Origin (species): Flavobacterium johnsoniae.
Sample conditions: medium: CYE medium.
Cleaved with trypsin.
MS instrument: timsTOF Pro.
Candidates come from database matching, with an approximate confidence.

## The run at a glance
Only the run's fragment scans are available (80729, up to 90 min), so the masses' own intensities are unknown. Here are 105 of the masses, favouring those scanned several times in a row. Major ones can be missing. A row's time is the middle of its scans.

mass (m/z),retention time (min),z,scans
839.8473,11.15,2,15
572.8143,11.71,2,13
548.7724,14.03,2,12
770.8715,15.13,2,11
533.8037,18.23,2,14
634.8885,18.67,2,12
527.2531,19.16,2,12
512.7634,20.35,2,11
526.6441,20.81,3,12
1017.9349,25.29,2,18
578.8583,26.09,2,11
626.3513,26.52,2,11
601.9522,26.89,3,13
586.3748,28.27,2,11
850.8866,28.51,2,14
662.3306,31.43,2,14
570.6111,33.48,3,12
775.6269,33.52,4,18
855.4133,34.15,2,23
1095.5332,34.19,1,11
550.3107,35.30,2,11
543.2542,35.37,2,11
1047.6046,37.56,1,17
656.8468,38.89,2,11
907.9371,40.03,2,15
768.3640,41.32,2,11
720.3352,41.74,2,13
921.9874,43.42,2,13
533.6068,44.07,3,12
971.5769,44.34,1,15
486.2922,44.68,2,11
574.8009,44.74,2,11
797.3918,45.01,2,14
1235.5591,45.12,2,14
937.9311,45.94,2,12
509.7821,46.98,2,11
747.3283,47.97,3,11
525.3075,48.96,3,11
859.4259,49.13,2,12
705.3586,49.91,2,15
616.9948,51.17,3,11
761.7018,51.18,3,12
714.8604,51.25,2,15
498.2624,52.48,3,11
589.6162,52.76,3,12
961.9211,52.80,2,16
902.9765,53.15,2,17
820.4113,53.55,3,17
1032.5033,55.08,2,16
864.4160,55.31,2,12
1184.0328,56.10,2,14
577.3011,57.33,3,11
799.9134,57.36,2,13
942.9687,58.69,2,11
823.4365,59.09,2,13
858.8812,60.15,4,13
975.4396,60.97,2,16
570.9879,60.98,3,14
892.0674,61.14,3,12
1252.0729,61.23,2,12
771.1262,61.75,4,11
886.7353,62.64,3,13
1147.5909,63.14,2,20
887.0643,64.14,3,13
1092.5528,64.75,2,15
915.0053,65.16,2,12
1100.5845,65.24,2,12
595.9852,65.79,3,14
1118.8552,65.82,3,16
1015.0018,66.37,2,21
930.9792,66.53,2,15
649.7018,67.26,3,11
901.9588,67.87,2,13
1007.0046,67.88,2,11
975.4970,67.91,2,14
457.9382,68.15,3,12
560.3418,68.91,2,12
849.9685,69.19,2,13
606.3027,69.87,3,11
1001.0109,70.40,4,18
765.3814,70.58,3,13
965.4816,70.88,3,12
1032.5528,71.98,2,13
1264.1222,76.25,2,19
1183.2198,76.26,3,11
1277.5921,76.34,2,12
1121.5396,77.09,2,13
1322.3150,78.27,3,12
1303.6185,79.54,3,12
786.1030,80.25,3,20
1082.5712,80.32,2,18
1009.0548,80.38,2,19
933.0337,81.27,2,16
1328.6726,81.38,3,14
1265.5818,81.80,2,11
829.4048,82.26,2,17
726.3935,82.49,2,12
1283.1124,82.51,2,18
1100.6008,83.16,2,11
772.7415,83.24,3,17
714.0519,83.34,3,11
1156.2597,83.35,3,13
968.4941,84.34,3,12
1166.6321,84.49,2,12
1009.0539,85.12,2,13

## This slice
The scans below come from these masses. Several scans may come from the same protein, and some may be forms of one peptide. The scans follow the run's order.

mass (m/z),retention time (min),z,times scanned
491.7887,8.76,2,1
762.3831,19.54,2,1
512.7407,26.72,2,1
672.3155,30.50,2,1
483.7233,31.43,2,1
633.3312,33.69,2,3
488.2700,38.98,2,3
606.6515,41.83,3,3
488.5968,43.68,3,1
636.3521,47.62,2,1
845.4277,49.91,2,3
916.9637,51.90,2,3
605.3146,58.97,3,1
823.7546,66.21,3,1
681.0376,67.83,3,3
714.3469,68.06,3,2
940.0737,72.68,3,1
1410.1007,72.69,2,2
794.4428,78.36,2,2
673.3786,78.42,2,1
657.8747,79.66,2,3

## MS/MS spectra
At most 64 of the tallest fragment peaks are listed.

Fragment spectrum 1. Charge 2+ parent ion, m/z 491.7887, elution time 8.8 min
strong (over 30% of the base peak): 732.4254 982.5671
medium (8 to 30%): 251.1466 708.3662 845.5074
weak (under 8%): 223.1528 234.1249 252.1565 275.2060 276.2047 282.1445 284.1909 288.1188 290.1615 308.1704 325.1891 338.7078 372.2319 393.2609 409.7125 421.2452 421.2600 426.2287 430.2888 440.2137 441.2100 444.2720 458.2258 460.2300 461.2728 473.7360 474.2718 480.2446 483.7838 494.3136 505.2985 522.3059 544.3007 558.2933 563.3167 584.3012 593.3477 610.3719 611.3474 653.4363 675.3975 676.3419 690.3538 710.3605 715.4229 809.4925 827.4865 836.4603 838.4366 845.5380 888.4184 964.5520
Putative IDs:
1. HLGLTADKK | 0.99
From: oxoglutarate dehydrogenase (succinyl-transferring) (SAMN05444388_101694, A0A1M6QCM0)
Peak assignments: 223.1528 -> a2 | 251.1466 -> b2 | 275.2060 -> y2 | 288.1188 -> int TAD | 290.1615 -> b3-H2O | 308.1704 -> b3 | 393.2609 -> a4 | 421.2600 -> b4 | 461.2728 -> y4 | 522.3059 -> b5 | 544.3007 -> y5-H2O | 593.3477 -> b6 | 675.3975 -> y6 | 690.3538 -> b7-H2O | 708.3662 -> b7 | 732.4254 -> y7 | 827.4865 -> y8-H2O | 836.4603 -> b8 | 845.5074 -> y8 | 982.5671 -> p

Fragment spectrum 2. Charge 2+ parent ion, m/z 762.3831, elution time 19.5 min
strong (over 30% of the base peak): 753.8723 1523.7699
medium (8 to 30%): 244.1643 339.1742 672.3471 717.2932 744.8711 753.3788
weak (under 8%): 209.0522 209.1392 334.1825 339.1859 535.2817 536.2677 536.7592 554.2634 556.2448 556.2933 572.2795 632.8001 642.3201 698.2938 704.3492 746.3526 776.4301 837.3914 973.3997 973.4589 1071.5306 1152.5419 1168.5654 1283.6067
Putative IDs:
1. QINPHVNEGYQPK | 0.90
From: Aldo/keto reductase (Fjoh_2503, A5FGY2)
Peak assignments: 244.1643 -> y2 | 535.2817 -> y4 | 536.2677 -> y9++ | 632.8001 -> y11-H2O++ | 672.3471 -> b6-NH3 | 753.3788 -> p-H2O++ | 753.8723 -> p-NH3++ | 1071.5306 -> y9 | 1152.5419 -> b10 | 1168.5654 -> y10

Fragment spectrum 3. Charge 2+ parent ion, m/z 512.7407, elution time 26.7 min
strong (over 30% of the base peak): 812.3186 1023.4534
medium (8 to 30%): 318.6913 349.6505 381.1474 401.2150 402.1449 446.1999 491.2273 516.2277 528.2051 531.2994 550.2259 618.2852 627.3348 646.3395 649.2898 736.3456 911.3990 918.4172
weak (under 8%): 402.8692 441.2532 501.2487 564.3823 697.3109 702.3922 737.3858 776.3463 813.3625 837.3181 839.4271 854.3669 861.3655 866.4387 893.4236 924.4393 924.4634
Putative IDs:
1. IVDFC(cam)QDK | 0.99
From: Nicotinate phosphoribosyltransferase (pncB, A0A1M5P343)
Peak assignments: 550.2259 -> y4 | 697.3109 -> y5 | 812.3186 -> y6 | 911.3990 -> y7

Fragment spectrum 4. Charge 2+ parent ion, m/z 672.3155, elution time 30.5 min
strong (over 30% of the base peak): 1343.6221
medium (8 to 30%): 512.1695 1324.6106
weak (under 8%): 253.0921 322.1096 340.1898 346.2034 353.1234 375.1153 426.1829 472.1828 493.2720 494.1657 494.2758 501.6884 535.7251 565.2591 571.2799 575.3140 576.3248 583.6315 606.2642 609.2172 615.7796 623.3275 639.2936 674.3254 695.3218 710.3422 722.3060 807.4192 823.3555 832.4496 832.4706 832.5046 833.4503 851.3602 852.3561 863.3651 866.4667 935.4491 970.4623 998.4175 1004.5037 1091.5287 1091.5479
Putative IDs:
1. HDSGDPIEFAQK | 0.99
From: Nicotinate phosphoribosyltransferase (pncB, A0A1M5P343)
Peak assignments: 253.0921 -> b2 | 322.1096 -> b3-H2O | 346.2034 -> y3 | 375.1153 -> int DSGD | 426.1829 -> b8++ | 493.2720 -> y4 | 494.1657 -> b5-H2O | 512.1695 -> b5 | 609.2172 -> b6 | 722.3060 -> b7 | 823.3555 -> a8 | 832.4496 -> y7 | 851.3602 -> b8 | 998.4175 -> b9 | 1004.5037 -> y9 | 1091.5287 -> y10 | 1343.6221 -> p

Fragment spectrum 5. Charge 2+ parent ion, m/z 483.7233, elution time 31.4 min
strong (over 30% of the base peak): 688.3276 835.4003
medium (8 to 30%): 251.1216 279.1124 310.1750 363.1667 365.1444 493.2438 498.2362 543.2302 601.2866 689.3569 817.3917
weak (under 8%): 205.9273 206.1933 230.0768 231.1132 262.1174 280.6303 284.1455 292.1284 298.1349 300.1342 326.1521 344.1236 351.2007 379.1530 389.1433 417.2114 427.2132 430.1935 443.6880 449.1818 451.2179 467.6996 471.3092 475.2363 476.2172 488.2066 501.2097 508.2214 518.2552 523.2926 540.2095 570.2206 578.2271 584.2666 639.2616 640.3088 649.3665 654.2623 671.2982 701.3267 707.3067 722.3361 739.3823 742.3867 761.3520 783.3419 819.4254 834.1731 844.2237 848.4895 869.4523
Putative IDs:
1. MFSQYYK | 0.95
From: Murein L,D-transpeptidase YcbB/YkuD (SAMN05444388_102545, A0A1M5JI62)
Peak assignments: 251.1216 -> a2 | 279.1124 -> b2 | 292.1284 -> int QY | 310.1750 -> y2 | 363.1667 -> int FSQ | 584.2666 -> y4-NH3 | 601.2866 -> y4 | 639.2616 -> b5-H2O | 671.2982 -> y5-NH3 | 688.3276 -> y5 | 817.3917 -> y6-H2O | 835.4003 -> y6

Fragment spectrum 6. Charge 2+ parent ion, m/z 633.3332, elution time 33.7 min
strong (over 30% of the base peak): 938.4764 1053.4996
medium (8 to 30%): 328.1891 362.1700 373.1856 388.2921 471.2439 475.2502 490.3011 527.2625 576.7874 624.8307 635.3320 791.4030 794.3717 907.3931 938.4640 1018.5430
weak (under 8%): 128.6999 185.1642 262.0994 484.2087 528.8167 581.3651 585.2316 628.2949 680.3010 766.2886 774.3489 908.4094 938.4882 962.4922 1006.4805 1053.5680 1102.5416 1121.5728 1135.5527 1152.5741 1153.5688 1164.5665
Against scan 3, this peptide measures about 241.19 Da heavier. Moved by the same mass: that scan's y4 to 791.4030 (y6 here), y5 to 938.4764 (y7 here), y6 to 1053.4996 (y8 here), y7 to 1152.5741 (y9 here).
Putative IDs:
1. IVDFC(cam)QDKIK | 0.99
From: Nicotinate phosphoribosyltransferase (pncB, A0A1M5P343)
Peak assignments: 185.1642 -> a2 | 328.1891 -> b3 | 362.1700 -> int VDF | 388.2921 -> y3 | 475.2502 -> b4 | 527.2625 -> y8++ | 576.7874 -> y9++ | 624.8307 -> p-NH3++ | 791.4030 -> y6 | 938.4764 -> y7 | 1006.4805 -> b8 | 1053.4996 -> y8 | 1102.5416 -> b9-NH3 | 1135.5527 -> y9-NH3 | 1152.5741 -> y9 | 1153.5688 -> y9 M+1

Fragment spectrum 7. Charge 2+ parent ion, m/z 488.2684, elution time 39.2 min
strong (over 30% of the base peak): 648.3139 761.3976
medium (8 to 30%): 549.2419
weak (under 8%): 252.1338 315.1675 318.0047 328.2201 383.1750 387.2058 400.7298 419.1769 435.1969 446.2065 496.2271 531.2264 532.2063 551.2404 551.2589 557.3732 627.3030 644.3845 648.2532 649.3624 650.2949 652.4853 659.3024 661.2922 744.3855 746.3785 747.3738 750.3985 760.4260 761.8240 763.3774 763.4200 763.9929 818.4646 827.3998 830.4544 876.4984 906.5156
Putative IDs:
1. TIIVNMER | 0.99
From: Murein L,D-transpeptidase YcbB/YkuD (SAMN05444388_102545, A0A1M5JI62)
Peak assignments: 328.2201 -> b3 | 435.1969 -> y3 | 531.2264 -> y4-H2O | 532.2063 -> y4-NH3 | 549.2419 -> y4 | 648.3139 -> y5 | 744.3855 -> y6-NH3 | 761.3976 -> y6

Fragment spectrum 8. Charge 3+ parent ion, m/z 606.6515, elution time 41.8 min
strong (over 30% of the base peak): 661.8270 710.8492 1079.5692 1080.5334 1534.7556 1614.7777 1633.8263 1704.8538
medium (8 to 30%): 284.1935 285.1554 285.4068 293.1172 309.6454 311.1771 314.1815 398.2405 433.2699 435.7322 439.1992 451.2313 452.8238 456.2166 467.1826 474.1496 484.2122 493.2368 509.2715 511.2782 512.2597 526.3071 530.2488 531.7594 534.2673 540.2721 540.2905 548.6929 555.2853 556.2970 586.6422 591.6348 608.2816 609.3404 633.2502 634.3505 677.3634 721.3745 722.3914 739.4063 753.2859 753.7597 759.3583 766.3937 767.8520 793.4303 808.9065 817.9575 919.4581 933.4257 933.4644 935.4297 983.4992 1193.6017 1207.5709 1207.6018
Putative IDs:
1. LAVNVNQPNFSTEEKK | 0.99
From: oxoglutarate dehydrogenase (succinyl-transferring) (SAMN05444388_101694, A0A1M6QCM0)
Peak assignments: 284.1935 -> b3 | 285.1554 -> int AVN | 398.2405 -> b4 | 531.7594 -> y9-NH3++ | 540.2721 -> y9++ | 634.3505 -> y5 | 710.8492 -> y12++ | 721.3745 -> y6 | 722.3914 -> b7-NH3 | 739.4063 -> b7 | 759.3583 -> y13-NH3++ | 808.9065 -> y14-NH3++ | 933.4644 -> b9-NH3 | 1079.5692 -> b10-H2O | 1080.5334 -> b10-NH3 | 1207.6018 -> y10 | 1534.7556 -> y13 | 1633.8263 -> y14 | 1704.8538 -> y15

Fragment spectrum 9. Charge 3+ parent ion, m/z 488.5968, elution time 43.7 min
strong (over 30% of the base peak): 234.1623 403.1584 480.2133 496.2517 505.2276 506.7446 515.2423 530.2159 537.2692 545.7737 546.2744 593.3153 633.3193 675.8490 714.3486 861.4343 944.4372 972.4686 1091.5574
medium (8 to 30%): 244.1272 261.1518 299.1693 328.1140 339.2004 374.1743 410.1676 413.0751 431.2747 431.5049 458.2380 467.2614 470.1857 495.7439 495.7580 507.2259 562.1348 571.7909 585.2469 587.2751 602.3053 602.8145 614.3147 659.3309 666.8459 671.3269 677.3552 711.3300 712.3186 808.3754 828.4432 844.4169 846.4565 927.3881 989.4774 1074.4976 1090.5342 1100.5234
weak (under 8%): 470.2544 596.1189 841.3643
Putative IDs:
1. LFITQDIKEDNK | 0.99
From: Murein L,D-transpeptidase YcbB/YkuD (SAMN05444388_102545, A0A1M5JI62)
Peak assignments: 244.1272 -> y2-NH3 | 261.1518 -> y2 | 505.2276 -> y4 | 537.2692 -> y9-NH3++ | 545.7737 -> y9++ | 546.2744 -> y9++ M+1 | 593.3153 -> b10-H2O++ | 602.3053 -> b10++ | 633.3193 -> y5 | 659.3309 -> b11++ | 666.8459 -> y11-H2O++ | 675.8490 -> y11++ | 844.4169 -> y7-NH3 | 861.4343 -> y7 | 972.4686 -> y8-NH3 | 989.4774 -> y8 | 1090.5342 -> y9

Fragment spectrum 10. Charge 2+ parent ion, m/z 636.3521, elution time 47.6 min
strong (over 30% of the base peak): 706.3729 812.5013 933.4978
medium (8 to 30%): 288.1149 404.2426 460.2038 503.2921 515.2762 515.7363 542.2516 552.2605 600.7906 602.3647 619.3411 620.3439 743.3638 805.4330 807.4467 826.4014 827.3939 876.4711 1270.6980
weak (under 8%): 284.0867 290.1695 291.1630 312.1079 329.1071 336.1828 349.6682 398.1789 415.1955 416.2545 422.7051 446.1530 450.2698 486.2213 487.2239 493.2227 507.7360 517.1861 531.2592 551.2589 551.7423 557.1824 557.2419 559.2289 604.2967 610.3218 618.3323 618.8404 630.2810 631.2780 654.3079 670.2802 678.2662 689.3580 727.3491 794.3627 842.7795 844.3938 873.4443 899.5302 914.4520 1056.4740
Putative IDs:
1. LGDSSPIVSQIR | 0.90
From: Murein L,D-transpeptidase YcbB/YkuD (SAMN05444388_102545, A0A1M5JI62)
Peak assignments: 416.2545 -> y3 | 450.2698 -> y8++ | 460.2038 -> b5 | 503.2921 -> y4 | 602.3647 -> y5 | 812.5013 -> y7 | 899.5302 -> y8

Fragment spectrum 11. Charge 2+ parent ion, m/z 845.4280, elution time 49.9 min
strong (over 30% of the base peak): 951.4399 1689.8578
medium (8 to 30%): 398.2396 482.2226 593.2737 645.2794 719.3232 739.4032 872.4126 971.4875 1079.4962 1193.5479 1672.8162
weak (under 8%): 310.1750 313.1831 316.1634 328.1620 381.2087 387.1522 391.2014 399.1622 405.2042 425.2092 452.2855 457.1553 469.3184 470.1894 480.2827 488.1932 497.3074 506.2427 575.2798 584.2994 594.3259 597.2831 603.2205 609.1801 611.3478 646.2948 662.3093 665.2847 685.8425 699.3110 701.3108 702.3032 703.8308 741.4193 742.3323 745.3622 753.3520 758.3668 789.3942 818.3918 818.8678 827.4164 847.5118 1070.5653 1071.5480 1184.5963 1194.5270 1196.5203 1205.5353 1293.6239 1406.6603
Relative to scan 8, this peptide measures about 128.09 Da lighter. The peaks in common include that scan's b4 and b7. Moved by the same mass: scan 8's y6 to 593.2737 (y5 here), y10 to 1079.4962 (y9 here), y13 to 1406.6603 (y12 here).
Putative IDs:
1. LAVNVNQPNFSTEEK | 0.99
From: oxoglutarate dehydrogenase (succinyl-transferring) (SAMN05444388_101694, A0A1M6QCM0)
Peak assignments: 328.1620 -> int NVN | 381.2087 -> b4-NH3 | 398.2396 -> b4 | 405.2042 -> y3 | 480.2827 -> b5-NH3 | 497.3074 -> b5 | 506.2427 -> y4 | 593.2737 -> y5 | 594.3259 -> b6-NH3 | 597.2831 -> y10++ | 611.3478 -> b6 | 703.8308 -> y12++ | 739.4032 -> b7 | 753.3520 -> y13++ | 951.4399 -> y8 | 1079.4962 -> y9 | 1184.5963 -> b11 | 1193.5479 -> y10 | 1406.6603 -> y12

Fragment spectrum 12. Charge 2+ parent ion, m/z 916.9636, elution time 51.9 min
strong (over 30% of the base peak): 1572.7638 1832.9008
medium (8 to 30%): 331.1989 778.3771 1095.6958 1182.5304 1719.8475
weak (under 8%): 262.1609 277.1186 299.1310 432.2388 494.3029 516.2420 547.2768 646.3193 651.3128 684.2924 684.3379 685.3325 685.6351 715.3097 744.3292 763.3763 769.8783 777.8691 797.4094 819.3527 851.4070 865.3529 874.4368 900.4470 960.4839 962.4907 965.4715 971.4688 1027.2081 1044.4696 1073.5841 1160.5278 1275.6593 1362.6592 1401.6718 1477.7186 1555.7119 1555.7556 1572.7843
Putative IDs:
1. LFPNSSNIYLHDTPSK | 0.99
From: Murein L,D-transpeptidase YcbB/YkuD (SAMN05444388_102545, A0A1M5JI62)
Peak assignments: 331.1989 -> y3 | 432.2388 -> y4 | 547.2768 -> y5 | 646.3193 -> b6 | 684.3379 -> y6 | 777.8691 -> y14-H2O++ | 778.3771 -> y14-NH3++ | 797.4094 -> y7 | 851.4070 -> y15-H2O++ | 960.4839 -> y8 | 1401.6718 -> b12 | 1555.7556 -> y14-NH3 | 1572.7638 -> y14 | 1719.8475 -> y15

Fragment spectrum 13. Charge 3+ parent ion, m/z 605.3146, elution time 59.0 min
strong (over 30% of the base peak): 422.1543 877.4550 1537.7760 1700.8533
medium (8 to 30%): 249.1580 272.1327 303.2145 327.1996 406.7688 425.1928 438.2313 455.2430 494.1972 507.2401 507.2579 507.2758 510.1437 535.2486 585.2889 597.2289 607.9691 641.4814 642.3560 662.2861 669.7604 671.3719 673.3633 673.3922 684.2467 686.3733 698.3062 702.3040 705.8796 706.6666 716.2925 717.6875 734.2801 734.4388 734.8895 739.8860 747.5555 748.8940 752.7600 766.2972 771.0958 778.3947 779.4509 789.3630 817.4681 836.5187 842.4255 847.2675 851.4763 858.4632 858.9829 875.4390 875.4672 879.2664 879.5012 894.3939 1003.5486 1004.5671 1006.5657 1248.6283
Putative IDs:
1. IYEEYIKPSVHHLW | 0.99
From: Aldo/keto reductase (Fjoh_2503, A5FGY2)
Peak assignments: 249.1580 -> a2 | 422.1543 -> int YEE | 438.2313 -> y7++ | 455.2430 -> y3 | 535.2486 -> b4 | 698.3062 -> b5 | 739.8860 -> b12-H2O++ | 748.8940 -> b12++ | 778.3947 -> y6 | 842.4255 -> y13-NH3++ | 875.4390 -> y7 | 1003.5486 -> y8 | 1537.7760 -> y12 | 1700.8533 -> y13

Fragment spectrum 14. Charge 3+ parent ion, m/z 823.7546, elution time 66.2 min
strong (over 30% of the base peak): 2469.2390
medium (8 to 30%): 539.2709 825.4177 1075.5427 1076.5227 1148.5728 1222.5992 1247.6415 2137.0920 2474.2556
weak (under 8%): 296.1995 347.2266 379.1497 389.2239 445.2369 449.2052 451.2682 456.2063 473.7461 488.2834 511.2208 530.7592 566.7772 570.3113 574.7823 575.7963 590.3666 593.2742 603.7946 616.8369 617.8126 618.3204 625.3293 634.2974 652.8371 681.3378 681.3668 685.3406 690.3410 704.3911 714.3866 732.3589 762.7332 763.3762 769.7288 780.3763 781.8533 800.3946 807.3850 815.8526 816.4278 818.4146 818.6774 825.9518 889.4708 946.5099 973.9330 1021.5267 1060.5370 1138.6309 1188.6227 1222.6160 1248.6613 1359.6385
Putative IDs:
1. ANFPYKEINAVFEGNADNKLSK | 0.90
From: Murein L,D-transpeptidase YcbB/YkuD (SAMN05444388_102545, A0A1M5JI62)
Peak assignments: 347.2266 -> y3 | 445.2369 -> y8++ | 473.7461 -> y9++ | 530.7592 -> b9-NH3++ | 539.2709 -> b9++ | 574.7823 -> b10++ | 593.2742 -> b5 | 652.8371 -> y12-NH3++ | 704.3911 -> y6 | 889.4708 -> y8 | 946.5099 -> y9 | 1060.5370 -> y19-NH3++ | 1075.5427 -> y10 | 1148.5728 -> b10 | 1222.5992 -> y11 | 1247.6415 -> b11 | 2137.0920 -> y19 | 2469.2390 -> p

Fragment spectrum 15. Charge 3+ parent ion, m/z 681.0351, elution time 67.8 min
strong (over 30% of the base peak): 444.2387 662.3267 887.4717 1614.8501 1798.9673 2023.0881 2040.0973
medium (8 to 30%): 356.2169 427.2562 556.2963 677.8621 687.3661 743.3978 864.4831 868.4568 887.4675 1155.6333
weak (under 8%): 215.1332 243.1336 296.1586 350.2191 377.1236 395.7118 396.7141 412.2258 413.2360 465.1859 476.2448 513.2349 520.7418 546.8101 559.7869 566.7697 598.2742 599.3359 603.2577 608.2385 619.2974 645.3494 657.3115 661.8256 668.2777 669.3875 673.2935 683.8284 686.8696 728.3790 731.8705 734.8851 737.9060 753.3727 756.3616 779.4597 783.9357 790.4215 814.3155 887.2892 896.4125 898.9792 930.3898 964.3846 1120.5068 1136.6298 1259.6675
Putative IDs:
1. ELAIEILKEDPKWTEAR | 0.99
From: Murein L,D-transpeptidase YcbB/YkuD (SAMN05444388_102545, A0A1M5JI62)
Peak assignments: 243.1336 -> b2 | 296.1586 -> b3-H2O | 356.2169 -> int IEI | 395.7118 -> y6++ | 427.2562 -> b4 | 444.2387 -> y7++ | 476.2448 -> y4 | 556.2963 -> b5 | 662.3267 -> y5 | 669.3875 -> b6 | 677.8621 -> y11-H2O++ | 686.8696 -> y11++ | 734.8851 -> y12-NH3++ | 743.3978 -> y12++ | 790.4215 -> y6 | 864.4831 -> y14++ | 887.4717 -> y7 | 1136.6298 -> b10-H2O | 1614.8501 -> y13 | 1798.9673 -> y15

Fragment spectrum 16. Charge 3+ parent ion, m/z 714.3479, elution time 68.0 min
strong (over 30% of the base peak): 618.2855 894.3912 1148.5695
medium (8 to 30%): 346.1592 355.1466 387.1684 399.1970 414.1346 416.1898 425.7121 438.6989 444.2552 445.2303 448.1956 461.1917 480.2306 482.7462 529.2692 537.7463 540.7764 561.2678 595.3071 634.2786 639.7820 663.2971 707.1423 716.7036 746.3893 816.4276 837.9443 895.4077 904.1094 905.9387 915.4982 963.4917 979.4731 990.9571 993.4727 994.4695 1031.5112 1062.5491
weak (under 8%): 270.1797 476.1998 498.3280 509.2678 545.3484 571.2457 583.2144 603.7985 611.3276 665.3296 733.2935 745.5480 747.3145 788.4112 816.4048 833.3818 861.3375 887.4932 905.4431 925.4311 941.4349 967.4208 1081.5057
Relative to scan 14, the neutral mass is about 328.22 Da lighter. The peaks in common include scan 14's b10. Moved by the same mass: scan 14's y9 to 618.2855 (y6 here), y10 to 747.3145 (y7 here), y11 to 894.3912 (y8 here).
Putative IDs:
1. ANFPYKEINAVFEGNADNK | 0.90
From: Murein L,D-transpeptidase YcbB/YkuD (SAMN05444388_102545, A0A1M5JI62)
Peak assignments: 425.7121 -> b7++ | 438.6989 -> y8-H2O++ | 561.2678 -> y5 | 618.2855 -> y6 | 747.3145 -> y7 | 833.3818 -> b7-NH3 | 894.3912 -> y8 | 963.4917 -> b8 | 993.4727 -> y9 | 1148.5695 -> b10

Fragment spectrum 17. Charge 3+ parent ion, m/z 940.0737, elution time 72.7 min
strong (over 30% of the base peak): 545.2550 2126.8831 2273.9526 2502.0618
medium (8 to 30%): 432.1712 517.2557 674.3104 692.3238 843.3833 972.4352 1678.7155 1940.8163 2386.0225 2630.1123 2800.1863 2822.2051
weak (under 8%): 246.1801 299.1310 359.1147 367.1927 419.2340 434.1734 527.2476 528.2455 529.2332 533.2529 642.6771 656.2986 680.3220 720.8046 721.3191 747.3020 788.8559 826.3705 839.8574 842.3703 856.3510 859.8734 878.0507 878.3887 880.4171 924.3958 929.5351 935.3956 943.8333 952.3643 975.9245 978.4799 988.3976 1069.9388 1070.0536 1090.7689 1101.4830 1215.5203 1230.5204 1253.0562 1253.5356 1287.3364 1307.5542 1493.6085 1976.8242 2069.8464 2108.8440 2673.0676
Putative IDs:
1. STQDIFGEFDGKDYDQEYFDGDVK | 0.99
From: oxoglutarate dehydrogenase (succinyl-transferring) (SAMN05444388_101694, A0A1M6QCM0)
Peak assignments: 246.1801 -> y2 | 299.1310 -> b3-H2O | 432.1712 -> b4 | 527.2476 -> b5-H2O | 533.2529 -> y5 | 545.2550 -> b5 | 674.3104 -> b6-H2O | 680.3220 -> y6 | 692.3238 -> b6 | 720.8046 -> b13++ | 747.3020 -> y12++ | 826.3705 -> y7-NH3 | 839.8574 -> y14++ | 843.3833 -> y7 | 859.8734 -> b15++ | 878.3887 -> b8 | 972.4352 -> y8 | 988.3976 -> b17++ | 1069.9388 -> b18++ | 1215.5203 -> y10 | 1493.6085 -> y12 | 1678.7155 -> y14 | 1940.8163 -> y16 | 2069.8464 -> y17 | 2108.8440 -> y18-H2O | 2126.8831 -> y18 | 2273.9526 -> y19 | 2502.0618 -> y21 | 2630.1123 -> y22

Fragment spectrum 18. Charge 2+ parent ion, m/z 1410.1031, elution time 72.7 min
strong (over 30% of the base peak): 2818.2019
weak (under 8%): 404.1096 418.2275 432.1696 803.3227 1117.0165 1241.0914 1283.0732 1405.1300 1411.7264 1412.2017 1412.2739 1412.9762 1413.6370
Putative IDs:
1. STQDIFGEFDGKDYDQEYFDGDVK at M+1 | 0.60
2. another sequence or form | 0.40
From: oxoglutarate dehydrogenase (succinyl-transferring) (SAMN05444388_101694, A0A1M6QCM0), if the peptide is right
Peak assignments: 418.2275 -> y4 | 432.1696 -> b4 | 2818.2019 -> p

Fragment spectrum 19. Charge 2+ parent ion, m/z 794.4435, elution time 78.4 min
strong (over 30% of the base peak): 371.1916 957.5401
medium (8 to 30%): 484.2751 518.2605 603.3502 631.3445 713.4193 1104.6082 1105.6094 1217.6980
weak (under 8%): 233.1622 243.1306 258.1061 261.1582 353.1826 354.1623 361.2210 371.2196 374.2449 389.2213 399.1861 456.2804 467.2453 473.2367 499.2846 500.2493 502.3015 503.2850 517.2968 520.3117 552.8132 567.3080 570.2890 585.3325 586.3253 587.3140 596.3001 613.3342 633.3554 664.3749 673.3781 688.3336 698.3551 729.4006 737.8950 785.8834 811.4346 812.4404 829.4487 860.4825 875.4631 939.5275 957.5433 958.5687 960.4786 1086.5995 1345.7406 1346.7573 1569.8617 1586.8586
Putative IDs:
1. IEQLFPFPVEQIK | 0.99
From: oxoglutarate dehydrogenase (succinyl-transferring) (SAMN05444388_101694, A0A1M6QCM0)
Peak assignments: 233.1622 -> int LF-CO | 243.1306 -> b2 | 258.1061 -> int EQ | 261.1582 -> int LF | 353.1826 -> b3-H2O | 354.1623 -> b3-NH3 | 371.1916 -> b3 | 456.2804 -> a4 | 467.2453 -> b4-NH3 | 473.2367 -> int FPVE | 484.2751 -> b4 | 499.2846 -> y4-H2O | 517.2968 -> y4 | 518.2605 -> int EQLF | 552.8132 -> y9++ | 567.3080 -> int PVEQI | 570.2890 -> int PFPVE | 603.3502 -> a5 | 613.3342 -> b5-H2O | 631.3445 -> b5 | 664.3749 -> y11-H2O++ | 673.3781 -> y11++ | 713.4193 -> y6 | 737.8950 -> y12++ | 860.4825 -> y7 | 875.4631 -> b7 | 939.5275 -> y8-H2O | 957.5401 -> y8 | 1086.5995 -> y9-H2O | 1104.6082 -> y9 | 1217.6980 -> y10 | 1345.7406 -> y11

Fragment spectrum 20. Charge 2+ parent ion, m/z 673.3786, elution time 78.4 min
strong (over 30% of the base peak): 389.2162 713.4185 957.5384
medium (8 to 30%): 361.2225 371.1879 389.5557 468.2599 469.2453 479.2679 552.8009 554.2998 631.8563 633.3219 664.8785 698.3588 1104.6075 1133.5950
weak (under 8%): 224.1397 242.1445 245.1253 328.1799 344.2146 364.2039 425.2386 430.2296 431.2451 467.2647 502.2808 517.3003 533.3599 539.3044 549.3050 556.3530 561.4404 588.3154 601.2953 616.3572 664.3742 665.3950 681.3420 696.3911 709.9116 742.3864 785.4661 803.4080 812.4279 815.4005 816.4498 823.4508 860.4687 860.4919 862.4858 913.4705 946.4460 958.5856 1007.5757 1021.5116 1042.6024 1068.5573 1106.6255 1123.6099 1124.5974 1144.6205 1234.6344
Relative to scan 19, the neutral mass is about 242.13 Da lighter. Recurring here: scan 19's y4, y6, y7, y8, y9 and y9++. Shifted by that mass: scan 19's b5 to 389.2162 (b3 here).
Putative IDs:
1. QLFPFPVEQIK | 0.99
From: oxoglutarate dehydrogenase (succinyl-transferring) (SAMN05444388_101694, A0A1M6QCM0)
Peak assignments: 224.1397 -> b2-H2O | 361.2225 -> a3 | 389.2162 -> b3 | 468.2599 -> b4-H2O | 469.2453 -> b4-NH3 | 479.2679 -> y8++ | 517.3003 -> y4 | 552.8009 -> y9++ | 616.3572 -> y5 | 664.3742 -> p-H2O++ | 664.8785 -> p-NH3++ | 696.3911 -> y6-NH3 | 713.4185 -> y6 | 812.4279 -> b7-NH3 | 860.4919 -> y7 | 957.5384 -> y8 | 1068.5573 -> b9-H2O | 1104.6075 -> y9

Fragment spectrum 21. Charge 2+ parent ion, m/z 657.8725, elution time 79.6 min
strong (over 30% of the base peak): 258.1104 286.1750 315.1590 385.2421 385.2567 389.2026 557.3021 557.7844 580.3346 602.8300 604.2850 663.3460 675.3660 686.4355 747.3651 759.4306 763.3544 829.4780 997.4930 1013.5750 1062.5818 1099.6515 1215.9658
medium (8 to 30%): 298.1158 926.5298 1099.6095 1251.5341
Putative IDs:
1. TSISLEWLLPR | 0.90
From: Murein L,D-transpeptidase YcbB/YkuD (SAMN05444388_102545, A0A1M5JI62)
Peak assignments: 385.2567 -> y3 | 389.2026 -> b4 | 926.5298 -> y7 | 1013.5750 -> y8

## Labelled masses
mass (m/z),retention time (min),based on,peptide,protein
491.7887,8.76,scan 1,HLGLTADKK,oxoglutarate dehydrogenase (succinyl-transferring) (A0A1M6QCM0)
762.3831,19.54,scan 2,QINPHVNEGYQPK,Aldo/keto reductase (A5FGY2)
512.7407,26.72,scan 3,IVDFC(cam)QDK,pncB
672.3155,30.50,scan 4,HDSGDPIEFAQK,pncB
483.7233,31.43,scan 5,MFSQYYK,"Murein L,D-transpeptidase YcbB/YkuD (A0A1M5JI62)"
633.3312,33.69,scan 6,IVDFC(cam)QDKIK,pncB
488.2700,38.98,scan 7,TIIVNMER,"Murein L,D-transpeptidase YcbB/YkuD (A0A1M5JI62)"
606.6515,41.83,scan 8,LAVNVNQPNFSTEEKK,oxoglutarate dehydrogenase (succinyl-transferring) (A0A1M6QCM0)
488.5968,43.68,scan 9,LFITQDIKEDNK,"Murein L,D-transpeptidase YcbB/YkuD (A0A1M5JI62)"
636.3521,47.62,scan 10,LGDSSPIVSQIR,"Murein L,D-transpeptidase YcbB/YkuD (A0A1M5JI62)"
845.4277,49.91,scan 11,LAVNVNQPNFSTEEK,oxoglutarate dehydrogenase (succinyl-transferring) (A0A1M6QCM0)
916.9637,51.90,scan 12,LFPNSSNIYLHDTPSK,"Murein L,D-transpeptidase YcbB/YkuD (A0A1M5JI62)"
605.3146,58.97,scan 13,IYEEYIKPSVHHLW,Aldo/keto reductase (A5FGY2)
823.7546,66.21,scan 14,ANFPYKEINAVFEGNADNKLSK,"Murein L,D-transpeptidase YcbB/YkuD (A0A1M5JI62)"
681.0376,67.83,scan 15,ELAIEILKEDPKWTEAR,"Murein L,D-transpeptidase YcbB/YkuD (A0A1M5JI62)"
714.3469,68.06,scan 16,ANFPYKEINAVFEGNADNK,"Murein L,D-transpeptidase YcbB/YkuD (A0A1M5JI62)"
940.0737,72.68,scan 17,STQDIFGEFDGKDYDQEYFDGDVK,oxoglutarate dehydrogenase (succinyl-transferring) (A0A1M6QCM0)
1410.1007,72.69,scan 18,STQDIFGEFDGKDYDQEYFDGDVK at M+1 (uncertain),"oxoglutarate dehydrogenase (succinyl-transferring) (A0A1M6QCM0), if the peptide is right"
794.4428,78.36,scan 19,IEQLFPFPVEQIK,oxoglutarate dehydrogenase (succinyl-transferring) (A0A1M6QCM0)
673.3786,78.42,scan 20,QLFPFPVEQIK,oxoglutarate dehydrogenase (succinyl-transferring) (A0A1M6QCM0)
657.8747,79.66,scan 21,TSISLEWLLPR,"Murein L,D-transpeptidase YcbB/YkuD (A0A1M5JI62)"

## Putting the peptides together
- Scans 1, 8, 11, 17, 19 and 20: 6 peptides of oxoglutarate dehydrogenase (succinyl-transferring) (SAMN05444388_101694, A0A1M6QCM0). These scans cover residues 174-189, 262-285, 287-295 and 838-850 of its 924 residues. Scan 18 may belong here too.
- Scans 2 and 13: 2 peptides of Aldo/keto reductase (Fjoh_2503, A5FGY2). These scans cover residues 86-98 and 315-328 of its 328 residues.
- Scans 3, 4 and 6: 3 peptides of Nicotinate phosphoribosyltransferase (pncB, A0A1M5P343). These scans cover residues 289-300 and 331-340 of its 404 residues.
- Scans 5, 7, 9, 10, 12, 14, 15, 16 and 21: 9 peptides of Murein L,D-transpeptidase YcbB/YkuD (SAMN05444388_102545, A0A1M5JI62). These scans cover residues 104-125, 151-161, 187-193, 224-235, 238-249, 294-301, 414-429 and 451-467 of its 523 residues.